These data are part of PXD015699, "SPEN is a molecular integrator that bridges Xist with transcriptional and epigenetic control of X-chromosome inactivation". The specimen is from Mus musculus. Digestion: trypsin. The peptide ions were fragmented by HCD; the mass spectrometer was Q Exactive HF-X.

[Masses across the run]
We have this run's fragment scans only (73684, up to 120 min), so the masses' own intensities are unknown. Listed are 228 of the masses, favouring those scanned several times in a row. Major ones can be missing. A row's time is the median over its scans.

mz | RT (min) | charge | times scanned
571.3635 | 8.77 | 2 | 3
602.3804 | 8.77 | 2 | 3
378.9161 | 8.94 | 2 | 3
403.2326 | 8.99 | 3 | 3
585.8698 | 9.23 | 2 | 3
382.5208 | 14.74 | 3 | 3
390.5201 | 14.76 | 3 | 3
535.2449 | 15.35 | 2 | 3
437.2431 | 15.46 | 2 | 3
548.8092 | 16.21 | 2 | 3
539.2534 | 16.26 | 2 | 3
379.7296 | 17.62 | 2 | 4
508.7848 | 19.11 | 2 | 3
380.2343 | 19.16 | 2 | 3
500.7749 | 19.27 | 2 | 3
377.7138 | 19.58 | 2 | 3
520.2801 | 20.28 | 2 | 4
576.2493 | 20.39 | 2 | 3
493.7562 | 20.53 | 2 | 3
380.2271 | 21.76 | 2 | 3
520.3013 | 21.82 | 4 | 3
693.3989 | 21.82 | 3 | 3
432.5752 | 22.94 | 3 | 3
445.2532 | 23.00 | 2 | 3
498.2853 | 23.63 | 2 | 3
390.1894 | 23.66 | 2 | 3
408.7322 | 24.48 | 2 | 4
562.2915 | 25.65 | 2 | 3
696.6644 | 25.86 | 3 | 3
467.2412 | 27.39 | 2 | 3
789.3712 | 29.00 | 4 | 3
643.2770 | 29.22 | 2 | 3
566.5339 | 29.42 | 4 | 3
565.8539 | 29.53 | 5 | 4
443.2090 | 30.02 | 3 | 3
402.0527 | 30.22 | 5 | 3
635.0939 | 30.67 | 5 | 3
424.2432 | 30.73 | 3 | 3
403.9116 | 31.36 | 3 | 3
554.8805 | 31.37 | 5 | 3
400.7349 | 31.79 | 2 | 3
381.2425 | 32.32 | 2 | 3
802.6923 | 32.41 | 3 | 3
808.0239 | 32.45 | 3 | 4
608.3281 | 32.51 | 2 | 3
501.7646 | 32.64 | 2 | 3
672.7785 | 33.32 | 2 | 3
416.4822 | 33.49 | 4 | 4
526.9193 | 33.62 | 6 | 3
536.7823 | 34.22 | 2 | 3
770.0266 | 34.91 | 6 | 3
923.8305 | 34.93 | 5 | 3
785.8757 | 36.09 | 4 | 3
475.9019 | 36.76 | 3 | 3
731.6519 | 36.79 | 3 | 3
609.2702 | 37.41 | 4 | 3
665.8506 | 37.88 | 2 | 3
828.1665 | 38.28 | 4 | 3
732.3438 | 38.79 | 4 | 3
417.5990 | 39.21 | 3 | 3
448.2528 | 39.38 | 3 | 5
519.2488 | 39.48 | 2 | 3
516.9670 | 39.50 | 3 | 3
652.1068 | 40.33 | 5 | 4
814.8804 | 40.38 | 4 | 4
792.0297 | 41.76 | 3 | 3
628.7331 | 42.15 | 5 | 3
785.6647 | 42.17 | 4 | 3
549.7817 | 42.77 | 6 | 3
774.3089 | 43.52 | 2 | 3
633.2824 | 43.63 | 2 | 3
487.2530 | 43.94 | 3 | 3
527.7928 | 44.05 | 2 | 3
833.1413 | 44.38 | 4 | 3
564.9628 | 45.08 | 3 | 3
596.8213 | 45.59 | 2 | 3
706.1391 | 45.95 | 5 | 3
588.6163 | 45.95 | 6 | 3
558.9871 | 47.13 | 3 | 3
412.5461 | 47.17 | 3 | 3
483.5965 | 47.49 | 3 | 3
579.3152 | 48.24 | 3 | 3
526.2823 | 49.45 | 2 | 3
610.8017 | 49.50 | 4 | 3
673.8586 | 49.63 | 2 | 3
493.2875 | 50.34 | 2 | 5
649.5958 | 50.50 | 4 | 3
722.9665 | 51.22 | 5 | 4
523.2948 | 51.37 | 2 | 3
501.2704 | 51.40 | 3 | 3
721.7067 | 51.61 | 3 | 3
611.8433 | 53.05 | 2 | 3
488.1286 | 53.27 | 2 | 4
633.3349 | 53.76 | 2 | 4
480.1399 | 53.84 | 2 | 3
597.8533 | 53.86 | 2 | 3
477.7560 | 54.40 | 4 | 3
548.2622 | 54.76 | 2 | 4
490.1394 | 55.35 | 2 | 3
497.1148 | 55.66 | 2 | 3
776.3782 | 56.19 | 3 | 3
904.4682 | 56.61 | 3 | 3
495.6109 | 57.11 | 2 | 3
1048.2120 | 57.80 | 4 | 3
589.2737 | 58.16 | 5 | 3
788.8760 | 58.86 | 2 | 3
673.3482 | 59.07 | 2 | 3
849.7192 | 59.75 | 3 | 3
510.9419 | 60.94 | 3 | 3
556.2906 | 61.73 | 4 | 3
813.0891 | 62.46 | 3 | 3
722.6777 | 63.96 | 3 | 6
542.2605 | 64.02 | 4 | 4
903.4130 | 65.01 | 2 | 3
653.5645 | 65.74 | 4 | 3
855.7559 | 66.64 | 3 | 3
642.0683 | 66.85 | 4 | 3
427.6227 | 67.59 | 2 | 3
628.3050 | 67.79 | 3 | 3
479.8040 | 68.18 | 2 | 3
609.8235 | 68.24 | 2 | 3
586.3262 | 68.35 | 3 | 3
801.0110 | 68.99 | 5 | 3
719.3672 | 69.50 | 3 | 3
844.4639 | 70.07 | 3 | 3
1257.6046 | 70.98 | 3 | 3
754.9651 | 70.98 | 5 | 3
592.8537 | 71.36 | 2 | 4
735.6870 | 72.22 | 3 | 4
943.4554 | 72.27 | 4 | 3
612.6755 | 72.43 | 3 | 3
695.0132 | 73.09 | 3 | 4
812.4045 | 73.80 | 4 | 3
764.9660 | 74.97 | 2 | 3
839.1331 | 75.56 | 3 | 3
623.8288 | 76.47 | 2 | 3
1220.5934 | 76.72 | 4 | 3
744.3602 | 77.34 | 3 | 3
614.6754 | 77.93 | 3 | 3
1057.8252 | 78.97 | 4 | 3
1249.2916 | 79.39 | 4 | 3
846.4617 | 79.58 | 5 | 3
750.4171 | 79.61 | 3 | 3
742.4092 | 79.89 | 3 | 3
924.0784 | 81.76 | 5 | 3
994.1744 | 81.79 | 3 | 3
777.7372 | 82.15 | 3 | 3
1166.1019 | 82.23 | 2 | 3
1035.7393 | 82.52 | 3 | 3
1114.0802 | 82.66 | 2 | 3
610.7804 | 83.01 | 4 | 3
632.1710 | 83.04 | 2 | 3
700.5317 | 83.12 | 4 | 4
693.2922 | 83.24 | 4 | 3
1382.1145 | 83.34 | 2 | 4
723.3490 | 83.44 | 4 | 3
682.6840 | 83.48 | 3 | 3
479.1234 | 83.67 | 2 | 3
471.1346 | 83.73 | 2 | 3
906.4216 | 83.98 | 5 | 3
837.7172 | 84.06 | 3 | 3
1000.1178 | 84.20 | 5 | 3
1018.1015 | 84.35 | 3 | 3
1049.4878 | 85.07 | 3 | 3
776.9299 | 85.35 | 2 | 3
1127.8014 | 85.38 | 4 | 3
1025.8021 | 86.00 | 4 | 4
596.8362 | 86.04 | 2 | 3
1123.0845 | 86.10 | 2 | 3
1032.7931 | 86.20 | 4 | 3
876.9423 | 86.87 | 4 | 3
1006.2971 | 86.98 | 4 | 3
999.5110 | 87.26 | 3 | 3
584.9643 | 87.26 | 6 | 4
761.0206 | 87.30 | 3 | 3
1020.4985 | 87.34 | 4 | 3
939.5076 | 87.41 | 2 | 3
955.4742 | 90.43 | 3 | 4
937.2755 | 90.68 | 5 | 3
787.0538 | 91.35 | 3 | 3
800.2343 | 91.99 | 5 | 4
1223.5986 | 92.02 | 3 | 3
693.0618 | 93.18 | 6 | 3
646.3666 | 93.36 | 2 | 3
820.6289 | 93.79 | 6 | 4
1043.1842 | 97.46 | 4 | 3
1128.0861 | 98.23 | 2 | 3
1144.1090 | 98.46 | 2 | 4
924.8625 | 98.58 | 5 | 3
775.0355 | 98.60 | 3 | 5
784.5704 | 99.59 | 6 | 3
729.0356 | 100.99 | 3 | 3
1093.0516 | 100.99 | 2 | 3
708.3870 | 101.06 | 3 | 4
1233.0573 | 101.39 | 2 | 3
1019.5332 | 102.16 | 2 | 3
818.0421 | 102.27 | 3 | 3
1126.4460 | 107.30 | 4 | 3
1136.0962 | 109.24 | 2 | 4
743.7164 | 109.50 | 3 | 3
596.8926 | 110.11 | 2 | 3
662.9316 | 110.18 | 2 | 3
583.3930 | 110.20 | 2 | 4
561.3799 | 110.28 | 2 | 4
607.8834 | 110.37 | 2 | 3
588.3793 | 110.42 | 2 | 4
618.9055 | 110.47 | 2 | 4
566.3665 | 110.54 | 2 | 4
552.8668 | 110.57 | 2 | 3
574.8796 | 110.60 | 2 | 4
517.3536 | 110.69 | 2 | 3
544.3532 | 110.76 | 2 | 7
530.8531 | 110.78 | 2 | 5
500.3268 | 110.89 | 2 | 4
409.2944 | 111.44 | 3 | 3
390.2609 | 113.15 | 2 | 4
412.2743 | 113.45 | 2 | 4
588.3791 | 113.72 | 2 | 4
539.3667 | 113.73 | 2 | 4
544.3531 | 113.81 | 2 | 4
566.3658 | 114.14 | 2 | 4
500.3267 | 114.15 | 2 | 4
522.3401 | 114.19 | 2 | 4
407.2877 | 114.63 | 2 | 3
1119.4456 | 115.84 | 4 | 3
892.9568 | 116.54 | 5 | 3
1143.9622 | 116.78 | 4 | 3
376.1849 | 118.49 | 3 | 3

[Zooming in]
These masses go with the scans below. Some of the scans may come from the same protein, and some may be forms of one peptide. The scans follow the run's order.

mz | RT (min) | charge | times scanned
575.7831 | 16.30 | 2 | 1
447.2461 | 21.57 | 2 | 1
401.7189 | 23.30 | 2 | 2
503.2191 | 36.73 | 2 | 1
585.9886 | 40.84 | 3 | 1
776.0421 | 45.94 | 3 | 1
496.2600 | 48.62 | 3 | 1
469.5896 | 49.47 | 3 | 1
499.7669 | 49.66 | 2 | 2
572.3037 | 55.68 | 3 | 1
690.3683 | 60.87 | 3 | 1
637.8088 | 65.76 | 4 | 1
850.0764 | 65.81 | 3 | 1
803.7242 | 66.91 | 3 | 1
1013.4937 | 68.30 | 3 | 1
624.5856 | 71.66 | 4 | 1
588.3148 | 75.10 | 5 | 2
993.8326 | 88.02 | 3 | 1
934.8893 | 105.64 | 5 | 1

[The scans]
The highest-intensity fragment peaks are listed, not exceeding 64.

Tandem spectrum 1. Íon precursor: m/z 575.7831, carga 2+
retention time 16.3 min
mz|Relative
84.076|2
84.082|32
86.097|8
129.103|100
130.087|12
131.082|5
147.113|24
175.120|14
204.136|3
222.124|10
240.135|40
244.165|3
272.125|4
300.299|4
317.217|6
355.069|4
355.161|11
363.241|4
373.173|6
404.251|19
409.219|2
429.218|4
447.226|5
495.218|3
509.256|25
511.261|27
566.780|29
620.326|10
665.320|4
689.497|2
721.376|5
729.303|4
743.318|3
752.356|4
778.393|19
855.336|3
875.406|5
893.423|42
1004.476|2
Annotation:
ion	m/z
immonium K-17	84.08
immonium L/I	86.10
y1-18	129.10
y1-17	130.09
y1	147.11
b2-18	240.14
y3	317.22
b3-18	355.16
b3	373.17
y4	404.25
y10^2	511.26
parent-18^2	566.78
y6	620.33
y7	721.38
b7-18	729.30
y8	778.39
y9-18	875.41
y9	893.42
y10-17	1004.48
Likeliest peptide: EKDGTTDSGIK
Confidence: firm, 99%

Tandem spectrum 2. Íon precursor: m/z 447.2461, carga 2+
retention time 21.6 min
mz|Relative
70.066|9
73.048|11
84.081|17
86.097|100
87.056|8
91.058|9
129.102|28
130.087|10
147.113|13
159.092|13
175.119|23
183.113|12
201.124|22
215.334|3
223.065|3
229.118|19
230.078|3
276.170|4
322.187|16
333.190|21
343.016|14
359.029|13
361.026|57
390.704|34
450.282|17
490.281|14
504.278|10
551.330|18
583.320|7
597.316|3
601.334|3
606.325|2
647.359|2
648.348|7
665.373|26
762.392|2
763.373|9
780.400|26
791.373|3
Annotation:
ion	m/z
immonium K-17	84.08
immonium L/I	86.10
immonium N	87.06
y1	175.12
a2	201.12
b2	229.12
int. DN	230.08
y4^2	276.17
y2	322.19
y5^2	333.19
y6^2	390.70
y3	450.28
y4	551.33
y5-18	647.36
y5-17	648.35
y5	665.37
y6-18	762.39
y6-17	763.37
y6	780.40
Likeliest peptide: LDNTKFR
Confidence: firm, 99%

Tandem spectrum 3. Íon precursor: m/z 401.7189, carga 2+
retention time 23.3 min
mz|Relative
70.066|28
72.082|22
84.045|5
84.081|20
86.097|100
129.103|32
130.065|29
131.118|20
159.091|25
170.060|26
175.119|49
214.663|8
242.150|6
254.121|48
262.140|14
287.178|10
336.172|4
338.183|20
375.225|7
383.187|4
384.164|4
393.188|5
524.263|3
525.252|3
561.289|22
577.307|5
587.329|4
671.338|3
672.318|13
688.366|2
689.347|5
Annotation:
ion	m/z
immonium E-18	84.05
immonium K-17	84.08
immonium L/I	86.10
y1-18	129.10
b2	242.15
y2	262.14
y6-18^2	336.17
y3	375.23
y5	561.29
y6-18	671.34
y6-17	672.32
y6	689.35
Likeliest peptide: LQGELDK
Confidence: good, 95%

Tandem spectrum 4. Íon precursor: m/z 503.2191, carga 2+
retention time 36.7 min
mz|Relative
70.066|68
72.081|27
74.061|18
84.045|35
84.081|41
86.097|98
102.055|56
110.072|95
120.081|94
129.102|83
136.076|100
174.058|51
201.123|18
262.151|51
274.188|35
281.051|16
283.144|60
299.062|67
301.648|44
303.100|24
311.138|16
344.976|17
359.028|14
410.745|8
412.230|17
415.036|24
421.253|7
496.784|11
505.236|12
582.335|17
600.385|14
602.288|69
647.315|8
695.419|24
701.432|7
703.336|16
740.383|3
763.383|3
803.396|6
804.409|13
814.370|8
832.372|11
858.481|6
Annotation:
ion	m/z
immonium P	70.07
immonium T	74.06
immonium E-18	84.05
immonium E	102.06
b1	174.06
y2	262.15
y5^2	301.65
b2	303.10
y4	505.24
y5	602.29
y6	703.34
y7-18	814.37
y7	832.37
Likeliest peptide: [Acetyl]-METPQDSR
Confidence: firm, 99%

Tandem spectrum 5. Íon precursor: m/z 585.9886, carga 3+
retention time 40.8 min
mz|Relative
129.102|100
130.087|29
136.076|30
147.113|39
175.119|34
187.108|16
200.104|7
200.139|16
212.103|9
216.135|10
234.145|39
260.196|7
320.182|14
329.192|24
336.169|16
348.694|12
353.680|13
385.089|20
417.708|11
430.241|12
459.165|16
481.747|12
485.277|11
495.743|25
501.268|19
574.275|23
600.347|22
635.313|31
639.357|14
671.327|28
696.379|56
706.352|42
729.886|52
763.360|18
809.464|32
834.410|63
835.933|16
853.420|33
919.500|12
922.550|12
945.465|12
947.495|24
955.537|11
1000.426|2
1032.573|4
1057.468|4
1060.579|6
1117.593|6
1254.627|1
Annotation:
ion	m/z
y1-18	129.10
y1-17	130.09
immonium Y	136.08
y1	147.11
int. AQ	200.10
y2	260.20
y5^2	320.18
y6^2	348.69
b6^2	353.68
b7^2	417.71
y4-17	485.28
b5	635.31
y5	639.36
y6	696.38
b6	706.35
y7	809.46
b7	834.41
a8	919.50
y8	922.55
b8	947.50
b9	1060.58
b10	1117.59
Likeliest peptide: IRDSYAQLLGHQNLK
Confidence: firm, 99%

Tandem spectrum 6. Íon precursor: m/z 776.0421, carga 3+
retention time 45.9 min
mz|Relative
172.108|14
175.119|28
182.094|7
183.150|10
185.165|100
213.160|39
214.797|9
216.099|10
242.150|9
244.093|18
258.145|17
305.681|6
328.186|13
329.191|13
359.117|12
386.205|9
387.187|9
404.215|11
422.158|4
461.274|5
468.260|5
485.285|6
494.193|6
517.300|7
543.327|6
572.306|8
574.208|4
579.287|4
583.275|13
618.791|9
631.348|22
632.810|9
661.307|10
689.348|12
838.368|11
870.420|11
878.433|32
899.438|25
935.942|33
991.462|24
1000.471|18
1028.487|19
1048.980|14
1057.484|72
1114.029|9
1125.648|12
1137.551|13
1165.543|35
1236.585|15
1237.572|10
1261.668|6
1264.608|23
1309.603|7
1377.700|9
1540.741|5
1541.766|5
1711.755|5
Annotation:
ion	m/z
a2	185.17
b2	213.16
int. SQ	216.10
int. IQ	242.15
int. DQ	244.09
y2-18	258.15
b3	328.19
y3-18	386.21
y3-17	387.19
y3	404.22
y4	517.30
y9^2	583.28
y5	631.35
y10^2	632.81
y11^2	689.35
y14^2	878.43
y7	899.44
y15^2	935.94
y16-17^2	991.46
y8	1028.49
y17-17^2	1048.98
y17^2	1057.48
y18^2	1114.03
y9	1165.54
y10	1264.61
y11	1377.70
y12	1540.74
Likeliest peptide: VLDQDSQYIVHEHMNIQEK
Confidence: firm, 99%

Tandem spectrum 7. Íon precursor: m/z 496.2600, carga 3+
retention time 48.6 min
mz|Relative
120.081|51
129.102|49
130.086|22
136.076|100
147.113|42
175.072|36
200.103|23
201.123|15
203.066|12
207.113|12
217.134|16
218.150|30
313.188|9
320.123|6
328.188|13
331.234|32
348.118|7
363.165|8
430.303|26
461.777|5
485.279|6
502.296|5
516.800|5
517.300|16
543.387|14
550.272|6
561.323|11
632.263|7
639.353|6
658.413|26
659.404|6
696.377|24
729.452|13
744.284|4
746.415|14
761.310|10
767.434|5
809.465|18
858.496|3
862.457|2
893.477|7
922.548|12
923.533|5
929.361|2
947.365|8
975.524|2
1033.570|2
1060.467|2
Against scan 5, the neutral mass is about 269.19 Da lighter. The peaks in common include scan 5's y1, y5, y6, y7 and y8.
Annotation:
ion	m/z
y1-18	129.10
y1-17	130.09
immonium Y	136.08
y1	147.11
a2	175.07
int. AQ	200.10
b2	203.07
int. AQL	313.19
b3-18	348.12
int. YAQ	363.17
y8^2	461.78
y4	502.30
y9-17^2	517.30
y10^2	561.32
y5	639.35
y6	696.38
y7	809.47
y8	922.55
y9-17	1033.57
Likeliest peptide: DSYAQLLGHQNLK
Confidence: firm, 99%
Probably co-isolated: WKDSDEADLVLAK [z=3] - y2 218.15, y3 331.23, y4 430.30, y5 543.39, b5 632.26, y6 658.41, y7 729.45, b6 761.31, y8 858.50

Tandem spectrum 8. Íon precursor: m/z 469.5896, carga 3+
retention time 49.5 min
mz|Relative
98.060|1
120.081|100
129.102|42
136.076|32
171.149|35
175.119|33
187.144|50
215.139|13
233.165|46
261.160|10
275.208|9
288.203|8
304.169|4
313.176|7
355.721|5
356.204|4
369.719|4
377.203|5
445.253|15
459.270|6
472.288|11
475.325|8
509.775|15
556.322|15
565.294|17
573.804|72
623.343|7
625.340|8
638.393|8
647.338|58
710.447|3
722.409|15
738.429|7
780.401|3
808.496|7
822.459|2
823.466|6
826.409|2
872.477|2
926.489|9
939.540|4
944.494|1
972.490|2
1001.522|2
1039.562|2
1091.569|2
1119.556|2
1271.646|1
Annotation:
ion	m/z
immonium F	120.08
y1	175.12
a2	233.17
b2	261.16
y2	288.20
y7^2	445.25
y4	472.29
y8^2	509.78
y9-17^2	565.29
y9^2	573.80
y10^2	647.34
y7-17	872.48
y8-17	1001.52
a9	1091.57
b9	1119.56
Likeliest peptide: LFQENRFPSLR
Confidence: firm, 99%

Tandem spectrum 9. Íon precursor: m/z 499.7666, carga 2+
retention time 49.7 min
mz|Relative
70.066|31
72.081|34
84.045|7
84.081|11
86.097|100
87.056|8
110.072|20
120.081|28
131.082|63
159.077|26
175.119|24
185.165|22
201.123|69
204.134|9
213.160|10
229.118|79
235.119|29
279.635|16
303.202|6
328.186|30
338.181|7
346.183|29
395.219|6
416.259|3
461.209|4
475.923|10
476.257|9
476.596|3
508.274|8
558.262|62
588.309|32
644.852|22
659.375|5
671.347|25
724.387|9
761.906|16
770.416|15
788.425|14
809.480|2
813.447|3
Annotation:
ion	m/z
immonium P	70.07
immonium V	72.08
immonium L/I	86.10
immonium N	87.06
y1	175.12
int. LV-28	185.17
a2	201.12
int. LV	213.16
b2	229.12
y5^2	279.64
b3	328.19
y3	346.18
y4	461.21
y5	558.26
y6	671.35
y7	770.42
Likeliest peptide: DLVLPDGNR
Confidence: firm, 99%

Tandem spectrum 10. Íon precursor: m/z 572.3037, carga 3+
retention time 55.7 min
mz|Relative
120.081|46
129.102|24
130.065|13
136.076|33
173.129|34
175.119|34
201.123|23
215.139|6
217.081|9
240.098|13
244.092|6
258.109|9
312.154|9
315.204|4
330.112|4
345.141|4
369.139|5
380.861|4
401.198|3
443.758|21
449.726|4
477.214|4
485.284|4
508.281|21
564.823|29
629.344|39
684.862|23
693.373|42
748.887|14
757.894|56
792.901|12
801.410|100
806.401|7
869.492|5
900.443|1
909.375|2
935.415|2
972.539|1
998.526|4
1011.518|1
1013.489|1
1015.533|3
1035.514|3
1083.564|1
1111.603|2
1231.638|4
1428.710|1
Annotation:
ion	m/z
a2	173.13
y1	175.12
b2	201.12
int. SE	217.08
int. EQ-18	240.10
int. EQ	258.11
b3-18	312.15
int. SEQ	345.14
y7^2	443.76
y8^2	508.28
y9^2	564.82
y10^2	629.34
y11-17^2	684.86
y11^2	693.37
y12-18^2	748.89
y12^2	757.89
y13-17^2	792.90
y13^2	801.41
y7-17	869.49
y8-17	998.53
y9-17	1111.60
Likeliest peptide: LSEQELEALELRER
Confidence: firm, 99%

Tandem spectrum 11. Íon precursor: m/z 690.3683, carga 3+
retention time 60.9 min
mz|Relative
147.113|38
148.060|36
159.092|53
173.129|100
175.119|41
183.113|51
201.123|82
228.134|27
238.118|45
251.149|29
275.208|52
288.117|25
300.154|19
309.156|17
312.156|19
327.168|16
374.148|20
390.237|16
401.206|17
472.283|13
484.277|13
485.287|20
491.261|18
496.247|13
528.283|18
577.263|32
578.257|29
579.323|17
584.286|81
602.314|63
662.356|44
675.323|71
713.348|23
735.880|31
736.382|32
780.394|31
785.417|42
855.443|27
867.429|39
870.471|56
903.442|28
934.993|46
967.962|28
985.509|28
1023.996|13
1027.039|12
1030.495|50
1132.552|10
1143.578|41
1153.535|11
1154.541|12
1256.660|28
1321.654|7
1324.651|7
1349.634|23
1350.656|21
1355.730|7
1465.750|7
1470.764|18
Annotation:
ion	m/z
y1	147.11
a2	173.13
b2-18	183.11
b2	201.12
y2	275.21
int. TEG	288.12
int. EGL	300.15
b3-18	312.16
y3	390.24
int. TEGL	401.21
y5	602.31
y6-17	713.35
y12^2	735.88
y12^2+i	736.38
y13^2	785.42
y7	867.43
y15^2	870.47
y16^2	934.99
y17^2	985.51
y8	1030.50
y9	1143.58
y10	1256.66
y11	1355.73
y12	1470.76
Likeliest peptide: VTEGLVDVILYHQPDDKK
Confidence: firm, 99%

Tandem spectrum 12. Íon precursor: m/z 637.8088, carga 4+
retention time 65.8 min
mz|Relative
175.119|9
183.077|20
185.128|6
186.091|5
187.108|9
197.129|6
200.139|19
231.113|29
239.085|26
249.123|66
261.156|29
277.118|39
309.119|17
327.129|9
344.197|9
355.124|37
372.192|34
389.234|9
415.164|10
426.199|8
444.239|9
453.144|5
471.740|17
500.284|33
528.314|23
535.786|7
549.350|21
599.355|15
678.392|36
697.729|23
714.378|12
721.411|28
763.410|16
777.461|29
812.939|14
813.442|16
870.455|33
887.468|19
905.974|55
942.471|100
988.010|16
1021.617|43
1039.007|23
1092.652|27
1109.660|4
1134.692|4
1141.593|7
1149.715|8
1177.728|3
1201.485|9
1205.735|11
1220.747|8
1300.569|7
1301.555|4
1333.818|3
Annotation:
ion	m/z
b2-18	183.08
b4-18	355.12
y6^2	389.23
int. CYAD	453.14
y4	549.35
y5	678.39
y13^2	763.41
y6	777.46
y14^2	812.94
y14^2+i	813.44
y15^2	870.46
y16^2	905.97
y18^2	1039.01
Likeliest peptide: EAGDVCYADVYRDGTGVVEFVRK
Confidence: good, 90%

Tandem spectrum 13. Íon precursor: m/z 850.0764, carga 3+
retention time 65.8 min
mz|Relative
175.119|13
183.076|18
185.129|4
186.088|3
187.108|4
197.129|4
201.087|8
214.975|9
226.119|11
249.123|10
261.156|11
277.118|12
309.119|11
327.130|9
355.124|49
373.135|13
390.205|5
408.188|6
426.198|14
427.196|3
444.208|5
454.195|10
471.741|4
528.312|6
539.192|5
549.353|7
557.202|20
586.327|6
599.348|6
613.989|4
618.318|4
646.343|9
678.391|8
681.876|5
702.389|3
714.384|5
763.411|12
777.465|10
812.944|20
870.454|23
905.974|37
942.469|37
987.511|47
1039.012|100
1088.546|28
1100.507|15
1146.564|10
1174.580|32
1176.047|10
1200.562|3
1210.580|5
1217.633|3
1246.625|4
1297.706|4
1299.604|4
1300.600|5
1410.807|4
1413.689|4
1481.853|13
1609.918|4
The same neutral mass as scan 12, in a different charge state and at about the same time. The peaks in common include that scan's y4, y5, y6, y13^2, y14^2, y15^2, y16^2 and y18^2.
Annotation:
ion	m/z
b2-18	183.08
b2	201.09
int. EF-28	249.12
int. EF	277.12
b4-18	355.12
b4	373.14
b5-18	454.20
y4	549.35
b6-18	557.20
y5	678.39
y12^2	681.88
y13^2	763.41
y6	777.47
y14^2	812.94
y15^2	870.45
y16^2	905.97
y17^2	987.51
y18^2	1039.01
y19^2	1088.55
y21^2	1174.58
Likeliest peptide: EAGDVCYADVYRDGTGVVEFVRK
Confidence: firm, 99%

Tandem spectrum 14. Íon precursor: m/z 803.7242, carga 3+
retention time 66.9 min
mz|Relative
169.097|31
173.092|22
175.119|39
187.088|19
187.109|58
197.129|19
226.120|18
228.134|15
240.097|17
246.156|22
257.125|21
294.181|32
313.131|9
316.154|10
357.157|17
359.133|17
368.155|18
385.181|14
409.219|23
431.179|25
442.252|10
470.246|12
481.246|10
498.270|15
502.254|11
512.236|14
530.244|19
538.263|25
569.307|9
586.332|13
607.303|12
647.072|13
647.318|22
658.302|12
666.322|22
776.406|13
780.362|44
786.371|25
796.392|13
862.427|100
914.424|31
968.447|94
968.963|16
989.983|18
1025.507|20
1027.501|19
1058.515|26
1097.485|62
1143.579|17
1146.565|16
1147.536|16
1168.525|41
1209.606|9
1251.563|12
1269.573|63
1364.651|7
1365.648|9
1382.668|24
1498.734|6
Annotation:
ion	m/z
b2-18	169.10
int. TA	173.09
y1	175.12
b2	187.11
int. VQ	228.13
y2	246.16
int. QQ	257.13
b3	316.15
int. QQQ	385.18
y3	409.22
b4	431.18
int. QQQI	498.27
a5	502.25
b5-18	512.24
b5	530.24
y4	538.26
b6	658.30
y5	666.32
y6	780.36
b7	786.37
b8	914.42
y8	968.45
b9	1027.50
y9	1097.49
y10	1168.53
y11-18	1251.56
y11	1269.57
y12-18	1364.65
y12-17	1365.65
y12	1382.67
Likeliest peptide: SVEDVQQQILTAESTNQEYAR
Confidence: firm, 99%

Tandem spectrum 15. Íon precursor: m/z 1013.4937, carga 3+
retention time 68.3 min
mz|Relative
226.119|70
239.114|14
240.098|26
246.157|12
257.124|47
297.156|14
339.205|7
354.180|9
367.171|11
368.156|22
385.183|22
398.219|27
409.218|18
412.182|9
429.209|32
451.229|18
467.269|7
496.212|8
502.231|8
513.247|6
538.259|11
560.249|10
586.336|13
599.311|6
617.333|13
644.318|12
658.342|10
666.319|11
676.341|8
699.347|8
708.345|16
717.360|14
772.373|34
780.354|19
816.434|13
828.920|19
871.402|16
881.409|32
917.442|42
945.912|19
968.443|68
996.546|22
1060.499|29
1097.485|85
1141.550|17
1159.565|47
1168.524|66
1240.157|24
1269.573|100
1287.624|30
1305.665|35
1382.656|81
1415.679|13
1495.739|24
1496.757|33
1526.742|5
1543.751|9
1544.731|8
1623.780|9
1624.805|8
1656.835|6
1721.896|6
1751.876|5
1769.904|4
Compared with scan 14, the neutral mass is about 629.31 Da heavier. The peaks in common include scan 14's y4, y5, y6, y8, y9, y10, y11 and y12. Shifted by that mass: that scan's b2 to 816.43 (b8 here), b4 to 1060.50 (b10 here), b5 to 1159.57 (b11 here), b6 to 1287.62 (b12 here), b7 to 1415.68 (b13 here).
Annotation:
ion	m/z
y2	246.16
int. QQ	257.12
int. QQQ	385.18
y3	409.22
b5	502.23
y4	538.26
b12^2	644.32
y5	666.32
b7-18	699.35
b13^2	708.35
b7	717.36
b14^2	772.37
y6	780.35
b8	816.43
b15^2	828.92
y7	881.41
y8	968.44
b10	1060.50
y9	1097.49
b11-18	1141.55
b11	1159.57
y10	1168.52
y11	1269.57
b12	1287.62
y12	1382.66
b13	1415.68
y13	1495.74
b14	1543.75
y14	1623.78
b15	1656.84
y15	1751.88
b16	1769.90
Likeliest peptide: VAMAEKSVEDVQQQILTAESTNQEYAR
Confidence: firm, 99%

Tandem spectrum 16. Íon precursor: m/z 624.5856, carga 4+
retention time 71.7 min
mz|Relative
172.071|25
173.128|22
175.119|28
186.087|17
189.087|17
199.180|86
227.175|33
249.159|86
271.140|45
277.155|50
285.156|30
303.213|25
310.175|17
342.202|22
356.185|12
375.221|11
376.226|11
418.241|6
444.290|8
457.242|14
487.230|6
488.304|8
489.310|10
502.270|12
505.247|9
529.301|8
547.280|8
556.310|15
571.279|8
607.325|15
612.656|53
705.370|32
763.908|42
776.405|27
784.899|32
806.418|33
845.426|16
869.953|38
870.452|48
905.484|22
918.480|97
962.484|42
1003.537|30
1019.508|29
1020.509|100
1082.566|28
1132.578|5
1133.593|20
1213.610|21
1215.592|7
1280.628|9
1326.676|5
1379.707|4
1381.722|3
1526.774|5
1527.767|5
Annotation:
ion	m/z
a2	249.16
int. VGN	271.14
b2	277.16
int. GNL	285.16
y2	310.18
b3	376.23
y3	457.24
b5	547.28
y4	556.31
y15^3	612.66
y12^2	763.91
y14^2	869.95
y14^2+i	870.45
y15^2	918.48
Likeliest peptide: IYVGNLPPDIRTKDIEDVFYK
Confidence: good, 90%
Probably co-isolated: LLDMDGIIVEK [z=2] - b2 227.18, b3 342.20, y3 375.22, y4 488.30, y9 1019.51

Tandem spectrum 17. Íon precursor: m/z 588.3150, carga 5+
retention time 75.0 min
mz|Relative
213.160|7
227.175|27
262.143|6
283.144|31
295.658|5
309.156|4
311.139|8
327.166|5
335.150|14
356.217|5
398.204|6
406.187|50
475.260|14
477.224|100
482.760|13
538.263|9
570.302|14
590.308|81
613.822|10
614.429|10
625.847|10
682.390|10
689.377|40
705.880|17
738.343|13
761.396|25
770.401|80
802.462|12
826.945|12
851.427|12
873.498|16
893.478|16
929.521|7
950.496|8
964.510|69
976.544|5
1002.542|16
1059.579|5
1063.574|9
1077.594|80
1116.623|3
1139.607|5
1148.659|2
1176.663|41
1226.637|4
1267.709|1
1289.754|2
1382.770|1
Annotation: -
Likeliest peptide: unassigned

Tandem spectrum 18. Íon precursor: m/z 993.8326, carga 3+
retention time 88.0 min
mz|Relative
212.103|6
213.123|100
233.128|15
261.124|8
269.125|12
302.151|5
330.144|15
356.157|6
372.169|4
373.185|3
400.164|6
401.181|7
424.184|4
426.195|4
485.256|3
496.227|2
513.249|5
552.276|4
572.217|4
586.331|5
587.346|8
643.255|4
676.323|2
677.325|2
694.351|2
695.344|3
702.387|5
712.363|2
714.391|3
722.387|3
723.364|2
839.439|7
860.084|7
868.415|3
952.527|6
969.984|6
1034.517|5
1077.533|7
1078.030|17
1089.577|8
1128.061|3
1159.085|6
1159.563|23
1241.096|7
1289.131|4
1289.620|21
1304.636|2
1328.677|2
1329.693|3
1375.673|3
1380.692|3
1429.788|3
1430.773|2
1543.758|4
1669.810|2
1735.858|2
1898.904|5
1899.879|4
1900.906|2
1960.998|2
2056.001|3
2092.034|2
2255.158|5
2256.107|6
Annotation: -
Likeliest peptide: unidentified

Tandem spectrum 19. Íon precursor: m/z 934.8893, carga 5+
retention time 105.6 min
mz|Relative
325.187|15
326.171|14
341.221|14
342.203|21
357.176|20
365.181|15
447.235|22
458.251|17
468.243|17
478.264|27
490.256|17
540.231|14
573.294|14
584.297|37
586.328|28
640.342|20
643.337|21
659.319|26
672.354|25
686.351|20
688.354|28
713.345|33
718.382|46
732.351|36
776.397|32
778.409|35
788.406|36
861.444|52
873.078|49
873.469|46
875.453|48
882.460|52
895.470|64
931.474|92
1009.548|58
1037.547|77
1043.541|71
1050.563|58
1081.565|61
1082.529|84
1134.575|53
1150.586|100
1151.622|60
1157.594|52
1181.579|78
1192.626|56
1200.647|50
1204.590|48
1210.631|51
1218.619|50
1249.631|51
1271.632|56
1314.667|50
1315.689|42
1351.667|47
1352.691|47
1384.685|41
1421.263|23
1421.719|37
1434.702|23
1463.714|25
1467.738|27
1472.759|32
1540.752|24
Annotation: -
Likeliest peptide: no confident match

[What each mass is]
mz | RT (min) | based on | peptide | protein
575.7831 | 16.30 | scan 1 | EKDGTTDSGIK | Rbm22
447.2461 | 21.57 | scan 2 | LDNTKFR | Srsf1
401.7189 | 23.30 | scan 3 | LQGELDK | Hmmr
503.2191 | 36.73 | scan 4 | [Acetyl]-METPQDSR | Rhox9
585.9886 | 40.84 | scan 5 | IRDSYAQLLGHQNLK | Hmmr
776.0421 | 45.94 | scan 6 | VLDQDSQYIVHEHMNIQEK | Zfp989
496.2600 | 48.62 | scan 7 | DSYAQLLGHQNLK | Hmmr
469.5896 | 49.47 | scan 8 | LFQENRFPSLR | Rhox9
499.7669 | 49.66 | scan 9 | DLVLPDGNR | Rbm5
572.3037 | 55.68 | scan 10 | LSEQELEALELRER | Rbm5
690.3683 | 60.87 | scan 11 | VTEGLVDVILYHQPDDKK | Hnrnpr
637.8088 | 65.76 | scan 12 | EAGDVCYADVYRDGTGVVEFVRK | Srsf1
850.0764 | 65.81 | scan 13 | EAGDVCYADVYRDGTGVVEFVRK | Srsf1
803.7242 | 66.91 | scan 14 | SVEDVQQQILTAESTNQEYAR | Hmmr
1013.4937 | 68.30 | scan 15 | VAMAEKSVEDVQQQILTAESTNQEYAR | Hmmr
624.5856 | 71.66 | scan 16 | IYVGNLPPDIRTKDIEDVFYK | Srsf1
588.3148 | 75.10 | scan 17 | unassigned | -
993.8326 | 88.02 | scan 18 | unassigned | -
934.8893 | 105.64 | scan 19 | unassigned | -

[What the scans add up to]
- Scans 2, 12, 13 and 16: 3 peptides of Serine/arginine-rich splicing factor 1 (Srsf1, Q6PDM2). These scans cover residues 18-38, 143-165 and 175-181 of its 248 residues.
- Scans 3, 5, 7, 14 and 15: 5 peptides of Hyaluronan mediated motility receptor (Hmmr, Q00547). These scans cover residues 568-594, 705-719 and 756-762 of its 794 residues.
- Scans 4 and 8: 2 peptides of Homeobox protein GPBOX (Rhox9, Q9EQM5). These scans cover residues 1-8 and 169-179 of its 227 residues.
- Scans 9 and 10: 2 peptides of RNA-binding protein 5 (Rbm5, Q91YE7). These scans cover residues 319-327 and 684-697 of its 815 residues.